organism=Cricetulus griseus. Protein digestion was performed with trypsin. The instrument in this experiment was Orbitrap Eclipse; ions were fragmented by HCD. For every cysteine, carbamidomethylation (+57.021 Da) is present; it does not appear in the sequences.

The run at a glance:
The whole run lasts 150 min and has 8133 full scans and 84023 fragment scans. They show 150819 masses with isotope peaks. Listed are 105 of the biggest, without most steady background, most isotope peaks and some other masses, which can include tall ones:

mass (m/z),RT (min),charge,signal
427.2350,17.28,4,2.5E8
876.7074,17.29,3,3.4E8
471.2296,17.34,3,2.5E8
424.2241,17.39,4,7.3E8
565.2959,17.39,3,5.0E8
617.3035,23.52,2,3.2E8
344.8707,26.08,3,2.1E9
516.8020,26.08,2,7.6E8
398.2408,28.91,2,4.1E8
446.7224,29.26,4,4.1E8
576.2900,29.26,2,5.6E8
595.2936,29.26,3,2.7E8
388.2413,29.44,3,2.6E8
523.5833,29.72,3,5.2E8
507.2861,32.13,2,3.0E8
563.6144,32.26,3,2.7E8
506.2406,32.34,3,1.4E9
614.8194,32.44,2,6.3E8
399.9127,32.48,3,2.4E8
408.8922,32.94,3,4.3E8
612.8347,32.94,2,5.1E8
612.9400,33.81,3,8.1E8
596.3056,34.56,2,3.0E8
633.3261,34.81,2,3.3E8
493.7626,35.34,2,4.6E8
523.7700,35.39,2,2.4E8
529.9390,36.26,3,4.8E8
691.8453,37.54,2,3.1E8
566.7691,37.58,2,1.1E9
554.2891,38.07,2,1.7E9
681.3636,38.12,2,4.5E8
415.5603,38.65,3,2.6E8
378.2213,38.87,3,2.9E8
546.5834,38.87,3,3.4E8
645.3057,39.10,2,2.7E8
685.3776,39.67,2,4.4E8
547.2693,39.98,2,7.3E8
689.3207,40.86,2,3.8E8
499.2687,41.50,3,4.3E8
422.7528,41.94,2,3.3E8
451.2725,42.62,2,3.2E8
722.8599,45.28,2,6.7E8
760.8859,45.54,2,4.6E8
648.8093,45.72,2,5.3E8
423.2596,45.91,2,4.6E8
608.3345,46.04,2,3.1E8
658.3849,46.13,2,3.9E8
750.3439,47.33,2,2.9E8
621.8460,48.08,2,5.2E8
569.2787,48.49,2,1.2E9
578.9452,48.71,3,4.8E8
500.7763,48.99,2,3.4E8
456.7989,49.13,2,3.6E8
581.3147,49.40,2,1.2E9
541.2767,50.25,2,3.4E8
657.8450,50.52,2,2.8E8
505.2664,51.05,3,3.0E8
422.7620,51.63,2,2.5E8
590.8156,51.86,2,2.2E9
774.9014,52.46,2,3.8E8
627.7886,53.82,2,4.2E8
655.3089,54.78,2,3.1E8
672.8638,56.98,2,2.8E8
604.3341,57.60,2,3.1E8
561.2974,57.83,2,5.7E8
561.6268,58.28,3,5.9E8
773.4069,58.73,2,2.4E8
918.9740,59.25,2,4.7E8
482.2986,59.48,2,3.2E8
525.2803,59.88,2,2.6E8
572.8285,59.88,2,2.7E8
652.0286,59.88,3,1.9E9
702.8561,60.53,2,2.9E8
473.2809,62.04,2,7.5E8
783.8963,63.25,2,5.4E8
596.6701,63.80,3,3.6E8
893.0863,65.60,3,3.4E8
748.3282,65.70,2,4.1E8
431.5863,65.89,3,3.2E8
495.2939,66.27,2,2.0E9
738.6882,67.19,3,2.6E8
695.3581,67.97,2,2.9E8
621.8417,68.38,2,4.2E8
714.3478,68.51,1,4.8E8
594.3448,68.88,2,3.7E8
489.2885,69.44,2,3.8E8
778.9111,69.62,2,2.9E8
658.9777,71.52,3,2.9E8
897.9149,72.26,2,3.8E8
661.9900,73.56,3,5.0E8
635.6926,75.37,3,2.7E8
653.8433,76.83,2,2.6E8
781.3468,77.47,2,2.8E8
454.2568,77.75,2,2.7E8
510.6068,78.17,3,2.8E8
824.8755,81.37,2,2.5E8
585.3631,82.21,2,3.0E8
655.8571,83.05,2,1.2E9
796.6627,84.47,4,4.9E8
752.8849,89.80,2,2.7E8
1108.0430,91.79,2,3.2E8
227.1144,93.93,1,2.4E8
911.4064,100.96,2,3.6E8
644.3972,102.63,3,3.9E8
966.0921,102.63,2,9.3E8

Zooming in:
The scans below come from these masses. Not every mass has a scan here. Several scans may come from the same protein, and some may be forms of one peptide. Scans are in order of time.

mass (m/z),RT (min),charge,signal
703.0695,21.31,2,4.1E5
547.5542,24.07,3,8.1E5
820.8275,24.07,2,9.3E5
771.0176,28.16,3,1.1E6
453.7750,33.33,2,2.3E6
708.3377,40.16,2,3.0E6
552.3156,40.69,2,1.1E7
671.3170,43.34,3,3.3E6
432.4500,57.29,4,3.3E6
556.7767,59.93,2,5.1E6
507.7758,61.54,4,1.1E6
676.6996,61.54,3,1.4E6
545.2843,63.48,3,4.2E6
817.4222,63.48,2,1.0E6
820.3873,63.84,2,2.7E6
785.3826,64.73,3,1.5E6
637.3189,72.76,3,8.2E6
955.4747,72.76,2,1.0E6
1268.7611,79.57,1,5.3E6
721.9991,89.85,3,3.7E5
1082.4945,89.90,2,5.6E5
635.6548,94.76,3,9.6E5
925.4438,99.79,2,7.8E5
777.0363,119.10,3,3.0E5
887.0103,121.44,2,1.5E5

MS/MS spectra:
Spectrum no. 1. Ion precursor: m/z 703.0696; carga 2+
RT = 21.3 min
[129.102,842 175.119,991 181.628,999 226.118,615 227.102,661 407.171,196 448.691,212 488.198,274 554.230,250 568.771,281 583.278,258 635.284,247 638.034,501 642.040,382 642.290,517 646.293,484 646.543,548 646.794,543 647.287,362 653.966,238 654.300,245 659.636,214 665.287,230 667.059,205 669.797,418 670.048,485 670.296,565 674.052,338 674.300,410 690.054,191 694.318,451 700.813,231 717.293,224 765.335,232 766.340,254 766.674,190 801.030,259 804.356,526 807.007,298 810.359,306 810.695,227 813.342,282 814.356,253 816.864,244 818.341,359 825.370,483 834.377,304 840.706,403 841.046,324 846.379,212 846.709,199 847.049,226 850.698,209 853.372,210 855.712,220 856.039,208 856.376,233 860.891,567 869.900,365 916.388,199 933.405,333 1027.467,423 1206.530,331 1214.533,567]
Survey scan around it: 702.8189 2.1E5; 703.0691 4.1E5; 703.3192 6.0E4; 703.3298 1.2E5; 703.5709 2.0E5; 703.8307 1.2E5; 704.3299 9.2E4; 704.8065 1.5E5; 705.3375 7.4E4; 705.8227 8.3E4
Peak identities: nothing assigned
Proposed peptides: no confident match

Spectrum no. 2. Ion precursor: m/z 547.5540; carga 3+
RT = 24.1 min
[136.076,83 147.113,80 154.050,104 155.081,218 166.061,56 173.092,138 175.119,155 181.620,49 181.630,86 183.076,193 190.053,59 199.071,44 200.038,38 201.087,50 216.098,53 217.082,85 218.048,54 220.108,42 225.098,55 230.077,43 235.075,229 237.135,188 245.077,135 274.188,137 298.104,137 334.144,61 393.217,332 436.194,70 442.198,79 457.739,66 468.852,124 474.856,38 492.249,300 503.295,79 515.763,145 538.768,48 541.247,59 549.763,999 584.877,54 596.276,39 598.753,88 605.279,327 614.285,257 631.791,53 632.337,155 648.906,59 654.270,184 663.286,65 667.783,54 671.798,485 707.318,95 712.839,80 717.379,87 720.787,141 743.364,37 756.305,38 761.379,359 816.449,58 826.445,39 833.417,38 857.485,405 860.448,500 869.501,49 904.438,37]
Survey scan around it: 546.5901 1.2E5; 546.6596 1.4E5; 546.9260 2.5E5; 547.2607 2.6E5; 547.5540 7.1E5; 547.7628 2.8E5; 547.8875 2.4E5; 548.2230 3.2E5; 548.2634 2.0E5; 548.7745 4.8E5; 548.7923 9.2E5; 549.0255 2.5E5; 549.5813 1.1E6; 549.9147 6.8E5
Peak identities: 175.119 y1+ +R, 274.188 y2+ +V, 393.217 y6++, 457.739 y7++ +E, 598.753 y9++ +DS(+79.97), 720.787 y11++ +DE, 756.305 y12++ +A, 201.087 b2+ +EA, 492.249 y8-H3PO4++, 549.763 y9-H3PO4++, 614.285 y10-H3PO4++, 654.270 y10-H2O++, 671.798 y11-H3PO4++, 707.318 y12-H3PO4++, 183.076 b2-H2O+, 298.104 b3-H2O+, 173.092 a2+, 217.082 int DE-CO, 245.077 int DE
Proposed peptides:
1) EADEDS(+79.97)EPEREVR, probability 0.99

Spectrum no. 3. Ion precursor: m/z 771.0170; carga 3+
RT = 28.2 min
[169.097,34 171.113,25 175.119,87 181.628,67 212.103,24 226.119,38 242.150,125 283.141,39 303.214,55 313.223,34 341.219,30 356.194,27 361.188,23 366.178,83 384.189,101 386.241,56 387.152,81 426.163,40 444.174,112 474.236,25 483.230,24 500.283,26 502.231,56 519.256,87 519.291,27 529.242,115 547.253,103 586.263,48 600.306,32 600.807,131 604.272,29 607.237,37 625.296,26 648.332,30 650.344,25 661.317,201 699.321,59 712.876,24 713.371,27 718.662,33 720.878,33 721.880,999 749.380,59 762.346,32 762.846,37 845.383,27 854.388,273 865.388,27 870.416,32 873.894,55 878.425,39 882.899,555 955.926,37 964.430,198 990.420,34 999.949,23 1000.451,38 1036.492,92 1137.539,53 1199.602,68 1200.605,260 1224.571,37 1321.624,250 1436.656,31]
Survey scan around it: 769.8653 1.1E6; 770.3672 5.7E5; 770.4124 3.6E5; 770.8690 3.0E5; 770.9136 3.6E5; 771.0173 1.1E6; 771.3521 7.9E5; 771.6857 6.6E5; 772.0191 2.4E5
Peak identities: 175.119 y1+ +R, 303.214 y2+ +K, 519.291 y4+ +SE, 648.332 y5+ +E, 749.380 y6+ +T, 878.425 y7+ +E, 483.230 y8++ +S, 1036.492 y9+ +A, 1137.539 y10+ +T, 1224.571 y11+ +S, 1321.624 y12+ +P, 661.317 y12++, 1436.656 y13+ +D, 762.346 y14++ +S, 854.388 y16++ +PS, 882.899 y17++ +G, 964.430 y18++ +Y, 999.949 y19++ +A, 699.321 y20+++ +P, 384.189 b5+, 547.253 b6+ +Y, 604.272 b7+ +G, 990.420 b11+, 845.383 y16-H2O++, 873.894 y17-H2O++, 955.926 y18-NH3++, 366.178 b5-H2O+, 529.242 b6-H2O+, 586.263 b7-H2O+, 356.194 a5+, 519.256 a6+, 169.097 int PA, 212.103 int GGP, 226.119 int GPA, 283.141 int GGPA, 387.152 int PSSD, 762.846 y14++ isotope, 1000.451 y19++ isotope
Proposed peptides:
1) TGGPAYGPSSDPSTASETESEKR, probability 0.99

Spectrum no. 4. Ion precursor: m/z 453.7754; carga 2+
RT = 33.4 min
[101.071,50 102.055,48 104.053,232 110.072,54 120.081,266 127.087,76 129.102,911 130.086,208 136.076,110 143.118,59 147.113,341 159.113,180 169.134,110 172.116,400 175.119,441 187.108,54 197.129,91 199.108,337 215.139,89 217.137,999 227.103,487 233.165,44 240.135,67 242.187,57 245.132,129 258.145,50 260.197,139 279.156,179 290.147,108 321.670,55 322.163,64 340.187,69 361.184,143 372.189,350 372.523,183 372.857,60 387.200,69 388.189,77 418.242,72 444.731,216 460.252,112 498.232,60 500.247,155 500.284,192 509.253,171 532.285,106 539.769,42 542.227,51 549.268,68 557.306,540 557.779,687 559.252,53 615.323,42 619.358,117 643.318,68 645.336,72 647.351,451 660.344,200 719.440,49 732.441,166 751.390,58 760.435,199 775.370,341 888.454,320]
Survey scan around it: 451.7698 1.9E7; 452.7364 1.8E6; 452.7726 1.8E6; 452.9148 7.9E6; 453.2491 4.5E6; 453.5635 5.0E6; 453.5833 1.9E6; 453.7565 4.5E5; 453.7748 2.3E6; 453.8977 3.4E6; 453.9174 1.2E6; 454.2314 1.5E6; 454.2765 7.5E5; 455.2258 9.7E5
Peak identities: 147.113 y1+ +K, 260.197 y2+ +L, 387.200 b3+ +RTE, 500.284 b4+ +L, 647.351 b5+ +F, 760.435 b6+ +L, 129.102 y1-H2O+, 130.086 y1-NH3+, 242.187 y2-H2O+, 619.358 a5+, 732.441 a6+, 102.055 imm. E, 120.081 imm. F
Proposed peptides:
1) RTELFLK, probability 0.85
2) something else, probability 0.15
Probably mixed in: MLPEIDQNKDR [z=3] - 175.119 y1+, 245.132 b2+, 290.147 y2+, 418.242 y3+, 532.285 y4+, 660.344 y5+, 775.370 y6+, 888.454 y7+

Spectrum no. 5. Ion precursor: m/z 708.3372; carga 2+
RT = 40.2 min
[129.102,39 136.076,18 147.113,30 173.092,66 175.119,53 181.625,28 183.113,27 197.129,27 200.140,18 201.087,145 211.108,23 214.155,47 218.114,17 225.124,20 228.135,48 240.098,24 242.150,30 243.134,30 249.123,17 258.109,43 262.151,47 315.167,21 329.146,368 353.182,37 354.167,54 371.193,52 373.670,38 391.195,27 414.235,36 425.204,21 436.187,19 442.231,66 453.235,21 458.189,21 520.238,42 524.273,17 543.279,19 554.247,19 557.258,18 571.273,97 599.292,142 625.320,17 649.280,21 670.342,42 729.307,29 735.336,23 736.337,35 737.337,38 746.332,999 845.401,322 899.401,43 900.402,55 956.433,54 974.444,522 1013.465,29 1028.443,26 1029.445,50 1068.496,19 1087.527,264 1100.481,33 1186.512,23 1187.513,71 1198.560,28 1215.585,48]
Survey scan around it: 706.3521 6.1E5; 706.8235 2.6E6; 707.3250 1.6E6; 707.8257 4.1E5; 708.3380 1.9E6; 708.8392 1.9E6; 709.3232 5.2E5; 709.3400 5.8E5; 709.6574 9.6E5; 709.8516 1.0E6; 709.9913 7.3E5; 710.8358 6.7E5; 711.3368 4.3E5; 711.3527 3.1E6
Peak identities: 175.119 y1+ +R, 262.151 y2+ +S, 391.195 y3+ +E, 520.238 y4+ +E, 649.280 y5+ +E, 746.332 y6+ +P, 373.670 y6++, 845.401 y7+ +V, 974.444 y8+ +E, 1087.527 y9+ +I, 1215.585 y10+ +Q, 201.087 b2+ +AE, 329.146 b3+ +Q, 442.231 b4+ +I, 571.273 b5+ +E, 670.342 b6+ +V, 729.307 y6-NH3+, 956.433 y8-H2O+, 1198.560 y10-NH3+, 599.292 y10-H2O++, 425.204 b4-NH3+, 554.247 b5-NH3+, 173.092 a2+, 414.235 a4+, 543.279 a5+, 197.129 int VP, 214.155 int QI-CO, 225.124 int IE-H2O, 240.098 int EQ-H2O, 242.150 int QI, 243.134 int IE, 258.109 int EQ, 353.182 int EQI-H2O, 371.193 int EQI
Proposed peptides:
1) AEQIEVPEEESR, probability 0.99

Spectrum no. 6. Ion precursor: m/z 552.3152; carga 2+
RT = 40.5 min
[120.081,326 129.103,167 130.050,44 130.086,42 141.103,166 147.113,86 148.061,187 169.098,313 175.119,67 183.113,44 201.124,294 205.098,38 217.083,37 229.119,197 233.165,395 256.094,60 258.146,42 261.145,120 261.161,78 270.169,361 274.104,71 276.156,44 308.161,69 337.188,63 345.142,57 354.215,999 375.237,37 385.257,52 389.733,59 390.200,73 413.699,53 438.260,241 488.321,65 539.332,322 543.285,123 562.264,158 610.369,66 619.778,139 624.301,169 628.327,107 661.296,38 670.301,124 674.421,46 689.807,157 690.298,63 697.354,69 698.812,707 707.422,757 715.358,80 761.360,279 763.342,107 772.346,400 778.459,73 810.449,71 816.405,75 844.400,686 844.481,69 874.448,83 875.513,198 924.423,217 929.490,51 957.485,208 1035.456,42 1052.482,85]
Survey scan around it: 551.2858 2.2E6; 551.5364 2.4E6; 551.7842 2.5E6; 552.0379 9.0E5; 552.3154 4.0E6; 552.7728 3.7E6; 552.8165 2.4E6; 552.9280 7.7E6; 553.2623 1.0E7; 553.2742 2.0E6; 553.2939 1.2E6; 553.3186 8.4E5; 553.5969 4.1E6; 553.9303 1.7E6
Peak identities: 175.119 y1+ +R, 539.332 y5+, 270.169 y5++, 610.369 y6+ +A, 707.422 y7+ +P, 354.215 y7++, 778.459 y8+ +A, 389.733 y8++, 875.513 y9+ +P, 438.260 y9++, 229.119 b2+ +EV, 308.161 b3-H2O+, 201.124 a2+, 337.188 int PAPA
Proposed peptides:
1) EVPAPAPPAVR, probability 0.99
Probably mixed in: IFGTDAQYHAYNEK [z=3] - 147.113 y1+, 261.161 b2+, 276.156 y2+, 390.200 y3+, 624.301 y5+, 761.360 y6+, 924.423 y7+, 1052.482 y8+

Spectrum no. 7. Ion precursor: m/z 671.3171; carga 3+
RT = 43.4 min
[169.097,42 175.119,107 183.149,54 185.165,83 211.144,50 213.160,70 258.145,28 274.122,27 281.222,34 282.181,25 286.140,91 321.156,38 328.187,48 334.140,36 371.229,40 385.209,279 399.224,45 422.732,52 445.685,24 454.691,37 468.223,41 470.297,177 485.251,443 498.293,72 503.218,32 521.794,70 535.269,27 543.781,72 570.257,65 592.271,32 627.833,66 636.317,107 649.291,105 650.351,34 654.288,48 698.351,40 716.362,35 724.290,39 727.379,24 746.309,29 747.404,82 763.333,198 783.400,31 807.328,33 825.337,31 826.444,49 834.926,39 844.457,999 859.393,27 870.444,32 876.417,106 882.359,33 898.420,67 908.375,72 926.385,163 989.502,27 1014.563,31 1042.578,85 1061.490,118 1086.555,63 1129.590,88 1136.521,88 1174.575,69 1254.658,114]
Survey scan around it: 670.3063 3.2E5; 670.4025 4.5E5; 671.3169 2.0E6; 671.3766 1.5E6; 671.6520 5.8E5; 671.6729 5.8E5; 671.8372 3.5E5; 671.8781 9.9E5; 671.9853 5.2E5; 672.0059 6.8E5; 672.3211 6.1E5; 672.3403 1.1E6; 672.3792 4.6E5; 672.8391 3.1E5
Peak identities: 175.119 y1+ +R, 592.271 y5+, 649.291 y6+ +G, 763.333 y7+ +N, 876.417 y8+ +L, 989.502 y9+ +L, 1086.555 y10+ +P, 543.781 y10++, 724.290 b6+, 825.337 b7+ +T, 926.385 b8+ +T, 1136.521 b10+ +PL, 746.309 y7-NH3+, 859.393 y8-NH3+, 535.269 y10-NH3++, 636.317 y12-NH3++, 807.328 b7-H2O+, 908.375 b8-H2O+, 454.691 b8-H2O++, 503.218 b9-H2O++
Proposed peptides:
1) DRYSSDTTPLLNGSSQDR, probability 0.99
Probably mixed in: VLDGIPPPYDKK [z=2] - 213.160 b2+, 328.187 b3+, 385.209 b4+, 498.293 b5+, 650.351 y5+, 747.404 y6+, 844.457 y7+, 1014.563 y9+, 1129.590 y10+

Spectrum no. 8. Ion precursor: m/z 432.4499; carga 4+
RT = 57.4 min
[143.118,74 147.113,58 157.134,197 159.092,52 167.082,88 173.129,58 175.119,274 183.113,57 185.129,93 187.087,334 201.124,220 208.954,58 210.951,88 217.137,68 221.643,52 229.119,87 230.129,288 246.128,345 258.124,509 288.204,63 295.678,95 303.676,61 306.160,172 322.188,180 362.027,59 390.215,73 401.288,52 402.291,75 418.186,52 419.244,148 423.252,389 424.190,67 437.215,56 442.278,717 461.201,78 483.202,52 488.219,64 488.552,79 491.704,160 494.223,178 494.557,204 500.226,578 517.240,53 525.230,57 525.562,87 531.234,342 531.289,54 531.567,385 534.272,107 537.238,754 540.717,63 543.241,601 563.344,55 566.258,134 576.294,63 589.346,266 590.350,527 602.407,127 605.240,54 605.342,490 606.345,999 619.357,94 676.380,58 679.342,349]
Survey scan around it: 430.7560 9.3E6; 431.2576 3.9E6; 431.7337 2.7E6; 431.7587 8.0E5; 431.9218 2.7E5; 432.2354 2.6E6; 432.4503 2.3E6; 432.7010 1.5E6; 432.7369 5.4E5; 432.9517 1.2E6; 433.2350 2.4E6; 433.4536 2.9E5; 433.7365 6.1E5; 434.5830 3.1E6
Peak identities: nothing assigned
Proposed peptides: no peptide assigned

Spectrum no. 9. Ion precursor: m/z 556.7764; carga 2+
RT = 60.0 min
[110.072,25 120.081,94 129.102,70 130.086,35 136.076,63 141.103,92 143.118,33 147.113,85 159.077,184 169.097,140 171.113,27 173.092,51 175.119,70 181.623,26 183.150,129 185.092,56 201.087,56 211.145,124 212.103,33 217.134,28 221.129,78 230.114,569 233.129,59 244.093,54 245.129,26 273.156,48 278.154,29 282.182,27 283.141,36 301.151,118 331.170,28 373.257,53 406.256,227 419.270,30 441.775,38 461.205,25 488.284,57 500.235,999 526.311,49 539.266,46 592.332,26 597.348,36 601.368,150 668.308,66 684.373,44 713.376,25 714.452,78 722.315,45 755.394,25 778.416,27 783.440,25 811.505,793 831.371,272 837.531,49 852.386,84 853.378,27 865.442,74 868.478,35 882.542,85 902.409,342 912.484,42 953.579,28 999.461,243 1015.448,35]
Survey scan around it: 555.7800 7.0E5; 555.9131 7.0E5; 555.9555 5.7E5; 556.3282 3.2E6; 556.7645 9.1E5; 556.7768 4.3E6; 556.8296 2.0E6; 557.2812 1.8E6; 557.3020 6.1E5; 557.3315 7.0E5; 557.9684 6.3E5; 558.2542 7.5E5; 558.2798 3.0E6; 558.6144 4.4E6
Peak identities: 147.113 y1+ +K, 278.154 y2+ +M, 539.266 y4+ +NF, 668.308 y5+ +E, 831.371 y6+ +Y, 902.409 y7+ +A, 999.461 y8+ +P, 500.235 y8++, 211.145 b2+ +IP, 282.182 b3+ +A, 129.102 y1-H2O+, 130.086 y1-NH3+, 183.150 a2+, 461.205 int PAYE, 722.315 int PAYENF, 120.081 imm. F, 136.076 imm. Y
Proposed peptides:
1) IPAYENFMK, probability 0.99
Probably mixed in: TGAAPIIDVVR [z=2] - 159.077 b2+, 175.119 y1+, 230.114 b3+, 301.151 b4+, 373.257 y3+, 488.284 y4+, 601.368 y5+, 714.452 y6+, 811.505 y7+, 882.542 y8+, 953.579 y9+

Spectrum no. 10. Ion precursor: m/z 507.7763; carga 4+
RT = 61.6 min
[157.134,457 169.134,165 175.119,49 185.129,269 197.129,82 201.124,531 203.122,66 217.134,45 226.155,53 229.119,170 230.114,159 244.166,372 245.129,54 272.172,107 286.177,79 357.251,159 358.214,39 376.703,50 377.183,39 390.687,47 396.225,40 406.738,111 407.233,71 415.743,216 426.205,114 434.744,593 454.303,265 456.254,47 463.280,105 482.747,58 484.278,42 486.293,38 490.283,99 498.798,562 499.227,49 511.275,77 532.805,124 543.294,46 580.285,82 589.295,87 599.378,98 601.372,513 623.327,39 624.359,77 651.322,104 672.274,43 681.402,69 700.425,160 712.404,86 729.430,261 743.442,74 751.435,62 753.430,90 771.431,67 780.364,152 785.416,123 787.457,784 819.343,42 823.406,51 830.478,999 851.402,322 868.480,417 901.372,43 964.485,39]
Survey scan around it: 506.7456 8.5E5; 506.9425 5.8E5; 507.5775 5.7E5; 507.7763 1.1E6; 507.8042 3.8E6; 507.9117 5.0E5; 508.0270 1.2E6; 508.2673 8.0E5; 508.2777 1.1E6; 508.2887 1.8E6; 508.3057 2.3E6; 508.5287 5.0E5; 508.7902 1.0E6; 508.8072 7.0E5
Peak identities: 175.119 y1+ +R, 511.275 y4+ +HAQ, 624.359 y5+ +L, 771.431 y6+ +F, 868.480 y7+ +P, 434.744 y7++, 484.278 y8++ +V, 532.805 y9++ +P, 580.285 b5+, 651.322 b6+ +A, 780.364 b7+ +E, 390.687 b7++, 851.402 b8+ +A, 426.205 b8++, 964.485 b9+ +L, 482.747 b9++, 623.327 a6+, 823.406 a8+, 358.214 int PFL
Proposed peptides:
1) RPPDNAEALPVPFLHAQR, probability 0.99
Probably mixed in: ALTQFPLPK [z=2] - 185.129 b2+, 244.166 y2+, 286.177 b3+, 357.251 y3+, 454.303 y4+, 601.372 y5+, 729.430 y6+, 830.478 y7+

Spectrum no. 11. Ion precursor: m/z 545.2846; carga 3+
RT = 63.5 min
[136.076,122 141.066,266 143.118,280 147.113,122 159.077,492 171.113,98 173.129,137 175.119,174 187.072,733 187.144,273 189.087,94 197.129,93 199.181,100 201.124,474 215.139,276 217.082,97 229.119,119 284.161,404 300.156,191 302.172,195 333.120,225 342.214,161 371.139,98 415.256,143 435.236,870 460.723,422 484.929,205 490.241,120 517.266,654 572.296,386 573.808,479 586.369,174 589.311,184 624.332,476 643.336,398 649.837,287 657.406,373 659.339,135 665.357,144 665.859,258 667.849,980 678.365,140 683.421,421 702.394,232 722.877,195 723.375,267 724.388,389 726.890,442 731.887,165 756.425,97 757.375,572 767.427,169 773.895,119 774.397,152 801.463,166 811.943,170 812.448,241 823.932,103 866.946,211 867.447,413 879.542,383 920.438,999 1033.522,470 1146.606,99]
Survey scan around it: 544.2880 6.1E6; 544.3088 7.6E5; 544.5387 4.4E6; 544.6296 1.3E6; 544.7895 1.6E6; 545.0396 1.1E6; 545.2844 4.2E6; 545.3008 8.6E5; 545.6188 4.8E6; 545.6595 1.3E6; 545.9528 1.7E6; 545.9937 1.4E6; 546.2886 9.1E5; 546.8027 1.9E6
Peak identities: 175.119 y1+ +R, 435.236 y3+ +PY, 572.296 y4+ +H, 643.336 y5+ +A, 757.375 y6+ +N, 920.438 y7+ +Y, 460.723 y7++, 1033.522 y8+ +L, 517.266 y8++, 1146.606 y9+ +L, 573.808 y9++, 624.332 y10++ +T, 667.849 y11++ +S, 724.388 y12++ +L, 187.072 b2+ +GE, 300.156 b3+ +L, 659.339 y11-NH3++, 159.077 a2+, 173.129 int LS-CO, 187.144 int TL-CO, 189.087 int ST, 197.129 int TL-H2O, 201.124 int LS, 215.139 int TL, 284.161 int LST-H2O, 302.172 int LST, 415.256 int LSTL, 136.076 imm. Y
Proposed peptides:
1) GELSTLLYNAHPYR, probability 0.99
Probably mixed in: TKDGQILPVPNVVVR [z=3] - 586.369 y5+, 683.421 y6+, 756.425 b7+, 879.542 y8+

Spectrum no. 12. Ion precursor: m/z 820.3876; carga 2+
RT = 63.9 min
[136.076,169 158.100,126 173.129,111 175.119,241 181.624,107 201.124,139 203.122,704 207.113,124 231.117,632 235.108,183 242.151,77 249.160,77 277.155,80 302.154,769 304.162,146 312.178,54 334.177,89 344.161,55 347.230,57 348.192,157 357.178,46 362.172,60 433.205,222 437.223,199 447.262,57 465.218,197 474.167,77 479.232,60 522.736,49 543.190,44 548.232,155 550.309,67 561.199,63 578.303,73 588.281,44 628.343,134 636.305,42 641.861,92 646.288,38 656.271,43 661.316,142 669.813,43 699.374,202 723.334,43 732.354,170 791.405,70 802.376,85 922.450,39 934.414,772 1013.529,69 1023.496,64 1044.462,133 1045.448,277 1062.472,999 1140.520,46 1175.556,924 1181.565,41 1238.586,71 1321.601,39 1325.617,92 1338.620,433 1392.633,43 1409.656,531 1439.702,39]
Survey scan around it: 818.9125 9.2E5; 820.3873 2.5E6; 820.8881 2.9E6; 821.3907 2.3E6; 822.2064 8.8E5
Peak identities: 175.119 y1+ +R, 304.162 y2+ +E, 433.205 y3+ +E, 548.232 y4+ +D, 661.316 y5+ +L, 732.354 y6+ +A, 934.414 y8+ +DS, 1062.472 y9+ +Q, 1175.556 y10+ +L, 588.281 y10++, 1338.620 y11+ +Y, 669.813 y11++, 1409.656 y12+ +A, 231.117 b2+ +MV, 302.154 b3+ +A, 465.218 b4+ +Y, 578.303 b5+ +L, 1044.462 y9-H2O+, 1045.448 y9-NH3+, 522.736 y9-H2O++, 1321.601 y11-NH3+, 1392.633 y12-NH3+, 203.122 a2+, 437.223 a4+, 550.309 a5+, 207.113 int AY-CO, 235.108 int AY, 242.151 int LQ, 249.160 int YL-CO, 277.155 int YL, 334.177 int VAY, 348.192 int AYL, 357.178 int LQD, 447.262 int VAYL, 136.076 imm. Y
Proposed peptides:
1) MVAYLQDSALDEER, probability 0.99

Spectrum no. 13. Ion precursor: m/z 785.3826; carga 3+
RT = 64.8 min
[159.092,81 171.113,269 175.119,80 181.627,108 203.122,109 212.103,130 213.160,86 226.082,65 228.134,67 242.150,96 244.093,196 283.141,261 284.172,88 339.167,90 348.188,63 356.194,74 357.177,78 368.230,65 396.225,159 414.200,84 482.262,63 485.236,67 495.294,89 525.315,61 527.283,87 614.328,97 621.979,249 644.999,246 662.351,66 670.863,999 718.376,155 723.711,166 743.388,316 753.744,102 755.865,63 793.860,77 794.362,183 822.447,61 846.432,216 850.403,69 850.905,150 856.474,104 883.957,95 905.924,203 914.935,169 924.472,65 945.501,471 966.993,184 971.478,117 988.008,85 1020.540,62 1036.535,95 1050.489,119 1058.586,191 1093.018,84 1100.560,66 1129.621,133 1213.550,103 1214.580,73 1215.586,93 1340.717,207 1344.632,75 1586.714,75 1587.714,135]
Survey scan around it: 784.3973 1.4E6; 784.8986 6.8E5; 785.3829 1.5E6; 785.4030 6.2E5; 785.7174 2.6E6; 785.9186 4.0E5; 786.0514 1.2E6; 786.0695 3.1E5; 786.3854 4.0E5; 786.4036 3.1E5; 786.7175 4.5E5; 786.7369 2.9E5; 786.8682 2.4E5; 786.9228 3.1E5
Peak identities: 284.172 y2+ +HK, 525.315 y4+ +LQ, 743.388 y6+ +SM, 856.474 y7+ +I, 1214.580 y10+ +DNE, 1586.714 y13+ +NEE, 793.860 y13++, 850.403 y14++ +I, 171.113 b2+ +AV, 414.200 b4+ +EN, 527.283 b5+ +I, 905.924 y15-NH3++, 1215.586 y10+ isotope, 1587.714 y13+ isotope
Proposed peptides:
1) AVENIQINEEDNEISMLQHK, probability 0.99

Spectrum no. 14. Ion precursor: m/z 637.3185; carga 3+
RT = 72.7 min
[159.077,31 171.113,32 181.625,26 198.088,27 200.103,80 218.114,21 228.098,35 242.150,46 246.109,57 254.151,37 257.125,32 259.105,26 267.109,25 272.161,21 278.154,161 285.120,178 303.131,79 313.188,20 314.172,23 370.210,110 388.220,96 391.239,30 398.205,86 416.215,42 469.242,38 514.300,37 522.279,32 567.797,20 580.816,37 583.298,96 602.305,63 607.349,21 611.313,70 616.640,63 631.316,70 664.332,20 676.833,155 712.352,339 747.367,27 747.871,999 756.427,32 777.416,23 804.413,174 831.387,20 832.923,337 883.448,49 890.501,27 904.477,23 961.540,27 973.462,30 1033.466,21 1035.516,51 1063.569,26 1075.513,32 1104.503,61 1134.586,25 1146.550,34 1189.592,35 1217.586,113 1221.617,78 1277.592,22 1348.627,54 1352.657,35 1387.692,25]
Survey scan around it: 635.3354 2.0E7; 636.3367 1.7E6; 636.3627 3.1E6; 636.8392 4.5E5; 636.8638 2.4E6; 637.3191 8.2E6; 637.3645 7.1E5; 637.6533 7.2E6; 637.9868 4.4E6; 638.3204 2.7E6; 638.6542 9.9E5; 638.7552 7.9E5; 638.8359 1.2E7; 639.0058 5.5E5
Peak identities: 278.154 y2+ +MK, 391.239 y3+ +I, 522.279 y4+ +M, 904.477 y7+ +RPE, 1035.516 y8+ +M, 1134.586 y9+ +V, 567.797 y9++, 1221.617 y10+ +S, 611.313 y10++, 1352.657 y11+ +M, 676.833 y11++, 712.352 y12++ +A, 747.871 y13++ +A, 804.413 y14++ +I, 832.923 y15++ +G, 883.448 y16++ +T, 246.109 b3+ +SGT, 303.131 b4+ +G, 416.215 b5+ +I, 602.305 y10-H2O++, 228.098 b3-H2O+, 285.120 b4-H2O+, 398.205 b5-H2O+, 469.242 b6-H2O+, 218.114 a3+, 388.220 a5+, 631.316 precursor-H2O+++, 159.077 int GT, 171.113 int GI, 242.150 int GIA, 254.151 int TGI-H2O, 272.161 int TGI, 313.188 int GIAA
Proposed peptides:
1) SGTGIAAMSVMRPEMIMK, probability 0.99

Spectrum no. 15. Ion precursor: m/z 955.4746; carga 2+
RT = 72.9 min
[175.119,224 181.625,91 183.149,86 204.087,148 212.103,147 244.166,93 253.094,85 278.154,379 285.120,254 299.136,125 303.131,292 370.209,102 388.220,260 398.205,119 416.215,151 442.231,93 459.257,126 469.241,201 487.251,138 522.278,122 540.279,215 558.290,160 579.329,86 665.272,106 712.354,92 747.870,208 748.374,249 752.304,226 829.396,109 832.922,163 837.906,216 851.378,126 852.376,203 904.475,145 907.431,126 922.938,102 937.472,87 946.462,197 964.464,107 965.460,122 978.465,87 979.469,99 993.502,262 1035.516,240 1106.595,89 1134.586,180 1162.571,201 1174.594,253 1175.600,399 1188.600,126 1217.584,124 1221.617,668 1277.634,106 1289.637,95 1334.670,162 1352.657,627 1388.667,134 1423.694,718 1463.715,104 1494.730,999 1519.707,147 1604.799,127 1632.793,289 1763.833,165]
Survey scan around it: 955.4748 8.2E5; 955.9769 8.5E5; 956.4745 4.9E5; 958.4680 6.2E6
Same neutral mass as scan 14, in a different charge state and at about the same time. Recurring here: scan 14's y7+, y8+, y9+, y10+, y11+, y12++, y13++ and y15++.
Peak identities: 278.154 y2+ +MK, 522.278 y4+ +MI, 748.374 y6+ +PE, 904.475 y7+ +R, 1035.516 y8+ +M, 1134.586 y9+ +V, 1221.617 y10+ +S, 1352.657 y11+ +M, 1423.694 y12+ +A, 712.354 y12++, 1494.730 y13+ +A, 747.870 y13++, 832.922 y15++ +GI, 303.131 b4+, 416.215 b5+ +I, 487.251 b6+ +A, 558.290 b7+ +A, 1162.571 b12+, 1388.667 b14+ +PE, 1519.707 b15+ +M, 1632.793 b16+ +I, 1763.833 b17+ +M, 285.120 b4-H2O+, 398.205 b5-H2O+, 469.241 b6-H2O+, 540.279 b7-H2O+, 388.220 a5+, 459.257 a6+, 1604.799 a16+, 946.462 precursor-H2O++
Proposed peptides:
1) SGTGIAAMSVMRPEMIMK, probability 0.99

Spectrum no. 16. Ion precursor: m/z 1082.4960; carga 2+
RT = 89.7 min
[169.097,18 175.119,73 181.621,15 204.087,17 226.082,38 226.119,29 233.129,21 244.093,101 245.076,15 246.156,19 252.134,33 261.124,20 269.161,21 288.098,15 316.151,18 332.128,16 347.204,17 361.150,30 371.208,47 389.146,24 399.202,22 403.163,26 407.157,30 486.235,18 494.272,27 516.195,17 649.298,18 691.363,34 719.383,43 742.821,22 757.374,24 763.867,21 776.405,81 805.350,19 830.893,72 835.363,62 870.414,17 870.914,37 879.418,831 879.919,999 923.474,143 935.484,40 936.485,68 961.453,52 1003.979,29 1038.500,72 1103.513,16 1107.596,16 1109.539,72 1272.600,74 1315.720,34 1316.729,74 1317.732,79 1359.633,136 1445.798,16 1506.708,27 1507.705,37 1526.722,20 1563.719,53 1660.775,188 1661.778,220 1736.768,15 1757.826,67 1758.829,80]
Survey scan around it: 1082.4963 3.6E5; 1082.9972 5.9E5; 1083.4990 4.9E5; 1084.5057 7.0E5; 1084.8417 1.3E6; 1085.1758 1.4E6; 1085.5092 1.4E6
Peak identities: 175.119 y1+ +R, 246.156 y2+ +A, 347.204 y3+ +T, 494.272 y4+ +F, 719.383 y6+ +PQ, 776.405 y7+ +G, 923.474 y8+ +F, 1038.500 y9+ +D, 1109.539 y10+ +A, 1272.600 y11+ +Y, 1359.633 y12+ +S, 1506.708 y13+ +F, 1563.719 y14+ +G, 1660.775 y15+ +P, 830.893 y15++, 1757.826 y16+ +P, 879.418 y16++, 244.093 b2+ +EN, 407.157 b3+ +Y, 805.350 b7+, 870.414 y16-H2O++, 226.082 b2-H2O+, 389.146 b3-H2O+, 226.119 int PQ, 233.129 int YP-CO, 252.134 int PPG, 261.124 int YP, 399.202 int PPGF, 486.235 int PPGFS, 649.298 int PPGFSY, 879.919 y16++ isotope, 1507.705 y13+ isotope, 1661.778 y15+ isotope, 1758.829 y16+ isotope
Proposed peptides:
1) ENYPPGFSYADFGPQFTAR, probability 0.99
Probably mixed in: ADEAEMAEPLGLPFPSATSTK [z=2] - 516.195 b5+, 691.363 y7+, 935.484 y9+, 1315.720 y13+

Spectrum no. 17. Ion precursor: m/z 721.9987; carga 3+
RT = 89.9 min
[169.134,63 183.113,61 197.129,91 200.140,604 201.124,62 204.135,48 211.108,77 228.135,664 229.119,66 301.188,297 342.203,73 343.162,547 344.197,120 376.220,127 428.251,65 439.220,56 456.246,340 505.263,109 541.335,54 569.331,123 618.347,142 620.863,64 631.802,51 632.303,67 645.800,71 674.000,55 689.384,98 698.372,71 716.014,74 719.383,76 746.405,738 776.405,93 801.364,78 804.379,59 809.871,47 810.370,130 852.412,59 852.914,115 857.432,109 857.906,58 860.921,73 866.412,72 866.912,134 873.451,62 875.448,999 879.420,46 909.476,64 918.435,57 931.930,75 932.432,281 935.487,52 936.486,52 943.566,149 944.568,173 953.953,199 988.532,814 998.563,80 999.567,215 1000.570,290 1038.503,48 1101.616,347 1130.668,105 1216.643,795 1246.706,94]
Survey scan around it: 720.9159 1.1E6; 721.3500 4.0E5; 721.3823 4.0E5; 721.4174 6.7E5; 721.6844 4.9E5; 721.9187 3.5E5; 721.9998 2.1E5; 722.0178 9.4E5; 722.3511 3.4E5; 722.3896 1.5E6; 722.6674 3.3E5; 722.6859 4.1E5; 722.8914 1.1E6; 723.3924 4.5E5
Same neutral mass as scan 16, in a different charge state and at about the same time. The peaks in common include scan 16's y6+, y7+, y9+ and y16++.
Peak identities: 719.383 y6+, 776.405 y7+ +G, 1038.503 y9+ +DF, 879.420 y16++
Proposed peptides:
1) ENYPPGFSYADFGPQFTAR, probability 0.60
2) something else, probability 0.40
Probably mixed in: NLDLLEGAIESAAK [z=2] - 228.135 b2+, 343.162 b3+, 376.220 y4+, 456.246 b4+, 505.263 y5+, 569.331 b5+, 618.347 y6+, 689.384 y7+, 698.372 b6+, 746.405 y8+, 875.448 y9+, 988.532 y10+, 1101.616 y11+, 1216.643 y12+

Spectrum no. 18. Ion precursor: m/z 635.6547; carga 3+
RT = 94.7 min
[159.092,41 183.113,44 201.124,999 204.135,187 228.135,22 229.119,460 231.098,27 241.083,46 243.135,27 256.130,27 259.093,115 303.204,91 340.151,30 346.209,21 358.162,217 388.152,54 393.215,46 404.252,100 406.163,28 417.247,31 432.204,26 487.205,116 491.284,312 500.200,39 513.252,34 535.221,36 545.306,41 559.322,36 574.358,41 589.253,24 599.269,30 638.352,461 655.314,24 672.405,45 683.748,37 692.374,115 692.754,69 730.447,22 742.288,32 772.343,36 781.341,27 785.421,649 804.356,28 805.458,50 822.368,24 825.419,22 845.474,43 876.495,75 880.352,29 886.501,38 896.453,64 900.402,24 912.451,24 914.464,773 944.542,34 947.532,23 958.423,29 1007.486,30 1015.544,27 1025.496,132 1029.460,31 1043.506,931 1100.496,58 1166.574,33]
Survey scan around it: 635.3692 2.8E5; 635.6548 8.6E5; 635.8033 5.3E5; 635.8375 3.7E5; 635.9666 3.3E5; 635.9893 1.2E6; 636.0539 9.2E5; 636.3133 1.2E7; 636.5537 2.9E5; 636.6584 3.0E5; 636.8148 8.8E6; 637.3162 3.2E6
Peak identities: 346.209 y4+, 417.247 y5+ +A, 545.306 y6+ +Q, 692.374 y7+ +F, 805.458 y8+ +L, 876.495 y9+ +A, 947.532 y10+ +A, 432.204 b3+ +FFH, 772.343 b6+ +PDQ, 958.423 b7+ +W, 1029.460 b8+ +A, 1100.496 b9+ +A, 201.124 y2-NH3+, 256.130 b4-H2O++, 159.092 imm. W
Proposed peptides:
1) FFHPDQWAALFQAAGAK, probability 0.98
Probably mixed in: DLEEFFSTVGK [z=2] - 204.135 y2+, 229.119 b2+, 303.204 y3+, 358.162 b3+, 404.252 y4+, 487.205 b4+, 491.284 y5+, 638.352 y6+, 781.341 b6+, 785.421 y7+, 914.464 y8+, 1043.506 y9+

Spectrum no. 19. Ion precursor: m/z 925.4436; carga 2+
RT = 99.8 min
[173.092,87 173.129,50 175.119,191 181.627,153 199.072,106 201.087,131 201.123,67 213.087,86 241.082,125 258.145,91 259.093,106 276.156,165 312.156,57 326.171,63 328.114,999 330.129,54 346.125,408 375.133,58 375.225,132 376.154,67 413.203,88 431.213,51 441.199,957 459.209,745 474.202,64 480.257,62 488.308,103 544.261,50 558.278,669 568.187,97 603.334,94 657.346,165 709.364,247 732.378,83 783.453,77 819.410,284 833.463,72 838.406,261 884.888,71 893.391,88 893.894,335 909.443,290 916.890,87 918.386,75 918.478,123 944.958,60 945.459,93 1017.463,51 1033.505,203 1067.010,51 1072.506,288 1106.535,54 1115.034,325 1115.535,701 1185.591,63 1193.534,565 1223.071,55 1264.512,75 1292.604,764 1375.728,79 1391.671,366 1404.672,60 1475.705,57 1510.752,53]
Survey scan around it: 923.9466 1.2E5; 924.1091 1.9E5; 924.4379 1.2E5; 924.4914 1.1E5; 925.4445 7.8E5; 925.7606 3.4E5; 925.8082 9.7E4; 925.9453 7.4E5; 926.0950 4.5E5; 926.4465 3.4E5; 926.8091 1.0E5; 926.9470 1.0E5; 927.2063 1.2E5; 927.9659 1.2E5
Peak identities: 276.156 y2+ +EK, 375.225 y3+ +V, 488.308 y4+ +L, 603.334 y5+ +D, 732.378 y6+ +E, 819.410 y7+ +S, 918.478 y8+ +V, 1033.505 y9+ +D, 1193.534 y10+ +C, 1292.604 y11+ +V, 1391.671 y12+ +V, 259.093 b2+ +(+42.01)-SE, 346.125 b3+ +S, 459.209 b4+ +L, 558.278 b5+ +V, 657.346 b6+ +V, 258.145 y2-H2O+, 241.082 b2-H2O+, 328.114 b3-H2O+, 441.199 b4-H2O+, 431.213 a4+, 173.129 int SL-CO, 201.123 int SL, 375.133 int VCD, 474.202 int VVCD
Proposed peptides:
1) (+42.01)-SESLVVCDVSEDLVEK, probability 0.99

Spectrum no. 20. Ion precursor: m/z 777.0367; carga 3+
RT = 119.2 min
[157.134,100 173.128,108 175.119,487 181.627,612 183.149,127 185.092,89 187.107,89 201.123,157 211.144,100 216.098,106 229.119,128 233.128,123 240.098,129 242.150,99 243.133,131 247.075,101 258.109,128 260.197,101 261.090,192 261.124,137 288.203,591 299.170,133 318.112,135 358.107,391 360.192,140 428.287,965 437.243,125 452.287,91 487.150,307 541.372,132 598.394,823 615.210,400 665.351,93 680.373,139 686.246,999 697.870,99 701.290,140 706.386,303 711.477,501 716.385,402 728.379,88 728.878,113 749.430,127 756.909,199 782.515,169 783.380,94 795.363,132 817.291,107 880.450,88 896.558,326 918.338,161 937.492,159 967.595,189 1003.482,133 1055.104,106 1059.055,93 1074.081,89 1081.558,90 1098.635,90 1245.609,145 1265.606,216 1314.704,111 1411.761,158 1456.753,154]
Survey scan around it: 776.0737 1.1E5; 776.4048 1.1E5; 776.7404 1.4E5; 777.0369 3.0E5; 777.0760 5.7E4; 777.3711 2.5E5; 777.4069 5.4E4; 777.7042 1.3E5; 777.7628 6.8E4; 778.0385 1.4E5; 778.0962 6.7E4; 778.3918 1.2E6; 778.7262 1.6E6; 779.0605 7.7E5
Peak identities: 260.197 y2+ +LK, 428.287 y4+ +PA, 541.372 y5+ +L, 598.394 y6+ +G, 711.477 y7+ +L, 782.515 y8+ +A, 896.558 y9+ +N, 967.595 y10+ +A, 1098.635 y11+ +M, 1314.704 y13+ +SE, 1411.761 y14+ +P, 706.386 y14++, 756.909 y15++ +T, 358.107 b3+ +(-17.03)-QDM, 487.150 b4+ +E, 615.210 b5+ +Q, 686.246 b6+ +A, 817.291 b7+ +M, 918.338 b8+ +T, 697.870 y14-NH3++, 183.149 int LP-CO, 185.092 int PS, 211.144 int LP, 240.098 int EQ-H2O, 242.150 int ALG, 247.075 int DM, 258.109 int EQ, 261.090 int ME, 299.170 int NAL
Proposed peptides:
1) (-17.03)-QDMEQAMTPSEMANALGLPALK, probability 0.99

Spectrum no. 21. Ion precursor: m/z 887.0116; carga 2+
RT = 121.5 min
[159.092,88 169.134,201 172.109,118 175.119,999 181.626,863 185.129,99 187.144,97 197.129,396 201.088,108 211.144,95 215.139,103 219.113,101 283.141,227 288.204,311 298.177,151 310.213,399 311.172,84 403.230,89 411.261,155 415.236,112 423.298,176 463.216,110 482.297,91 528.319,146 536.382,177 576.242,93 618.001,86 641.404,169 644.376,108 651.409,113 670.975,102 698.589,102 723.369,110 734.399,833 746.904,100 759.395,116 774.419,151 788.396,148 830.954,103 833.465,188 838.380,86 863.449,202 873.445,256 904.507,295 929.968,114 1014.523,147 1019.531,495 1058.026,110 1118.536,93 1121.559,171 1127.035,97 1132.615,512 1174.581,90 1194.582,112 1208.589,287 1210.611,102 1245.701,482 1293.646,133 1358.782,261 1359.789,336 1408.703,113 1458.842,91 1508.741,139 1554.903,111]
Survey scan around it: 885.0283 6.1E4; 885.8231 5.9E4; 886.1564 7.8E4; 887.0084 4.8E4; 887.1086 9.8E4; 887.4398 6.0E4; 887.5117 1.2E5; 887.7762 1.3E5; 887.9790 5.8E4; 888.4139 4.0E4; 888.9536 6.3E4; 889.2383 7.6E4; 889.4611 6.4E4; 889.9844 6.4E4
Peak identities: 175.119 y1+ +R, 288.204 y2+ +L, 734.399 y5+ +PWY, 833.465 y6+ +V, 904.507 y7+ +A, 1019.531 y8+ +D, 1132.615 y9+ +L, 1245.701 y10+ +L, 1358.782 y11+ +L, 1554.903 y13+ +PV, 219.113 b2+ +AF, 415.236 b4+ +PV, 528.319 b5+ +L, 641.404 b6+ +L, 310.213 int PVL, 423.298 int PVLL, 536.382 int PVLLL, 651.409 int PVLLLD, 159.092 imm. W, 1359.789 y11+ isotope
Proposed peptides:
1) AFPVLLLDAVPWYLR, probability 0.99

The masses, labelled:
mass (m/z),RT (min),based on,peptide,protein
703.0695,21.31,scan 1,unknown,-
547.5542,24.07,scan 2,EADEDS(+79.97)EPEREVR,Usp39
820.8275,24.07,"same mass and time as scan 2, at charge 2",EADEDS(+79.97)EPEREVR,Usp39
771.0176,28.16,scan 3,TGGPAYGPSSDPSTASETESEKR,Fxr2
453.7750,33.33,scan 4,RTELFLK,GOSR1
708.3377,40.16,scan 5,AEQIEVPEEESR,Gigyf2
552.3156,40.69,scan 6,EVPAPAPPAVR,Usp39
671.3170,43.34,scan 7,DRYSSDTTPLLNGSSQDR,GOSR1
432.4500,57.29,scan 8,unknown,-
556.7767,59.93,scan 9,IPAYENFMK,Fuca1
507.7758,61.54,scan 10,RPPDNAEALPVPFLHAQR,GPI transamidase component PIG-T (G3HLT6)
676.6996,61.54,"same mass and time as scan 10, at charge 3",RPPDNAEALPVPFLHAQR,GPI transamidase component PIG-T (G3HLT6)
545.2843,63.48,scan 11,GELSTLLYNAHPYR,GPI transamidase component PIG-T (G3HLT6)
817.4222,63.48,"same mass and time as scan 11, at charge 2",GELSTLLYNAHPYR,GPI transamidase component PIG-T (G3HLT6)
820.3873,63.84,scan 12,MVAYLQDSALDEER,Gigyf2
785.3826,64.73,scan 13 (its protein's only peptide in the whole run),AVENIQINEEDNEISMLQHK,Kit ligand (A0A061II34) (rests on one peptide)
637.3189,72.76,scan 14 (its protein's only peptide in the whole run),SGTGIAAMSVMRPEMIMK,Atp6v0c (rests on one peptide)
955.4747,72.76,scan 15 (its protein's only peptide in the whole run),SGTGIAAMSVMRPEMIMK,Atp6v0c (rests on one peptide)
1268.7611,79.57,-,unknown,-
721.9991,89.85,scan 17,ENYPPGFSYADFGPQFTAR (uncertain),"Fuca1, if the peptide is right"
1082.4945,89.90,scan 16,ENYPPGFSYADFGPQFTAR,Fuca1
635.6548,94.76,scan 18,FFHPDQWAALFQAAGAK,Fuca1
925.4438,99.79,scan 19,(+42.01)-SESLVVCDVSEDLVEK,Gmfb
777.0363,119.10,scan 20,(-17.03)-QDMEQAMTPSEMANALGLPALK,Arl1
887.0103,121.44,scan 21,AFPVLLLDAVPWYLR,GPI transamidase component PIG-T (G3HLT6)

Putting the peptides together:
- Scans 2 and 6: 2 peptides of Ubiquitin carboxyl-terminal hydrolase 39 (Usp39, G3HPY5). These scans cover residues 60-70 and 76-88 of its 564 residues.
- Scans 4 and 7: 2 peptides of Golgi SNAP receptor complex member 1 (GOSR1, O08522). These scans cover residues 48-65 and 159-165 of its 250 residues.
- Scans 5 and 12: 2 peptides of GRB10-interacting GYF protein 2 isoform X1 (Gigyf2, G3I9L4). These scans cover residues 403-414 and 499-512 of its 1298 residues.
- Scans 9, 16 and 18: 3 peptides of Alpha-L-fucosidase (Fuca1, G3HMV7). These scans cover residues 82-126 of its 462 residues. Scan 17 may belong here too.
- Scans 10, 11 and 21: 3 peptides of GPI transamidase component PIG-T (I79_011679, G3HLT6). These scans cover residues 386-403 and 413-441 of its 625 residues.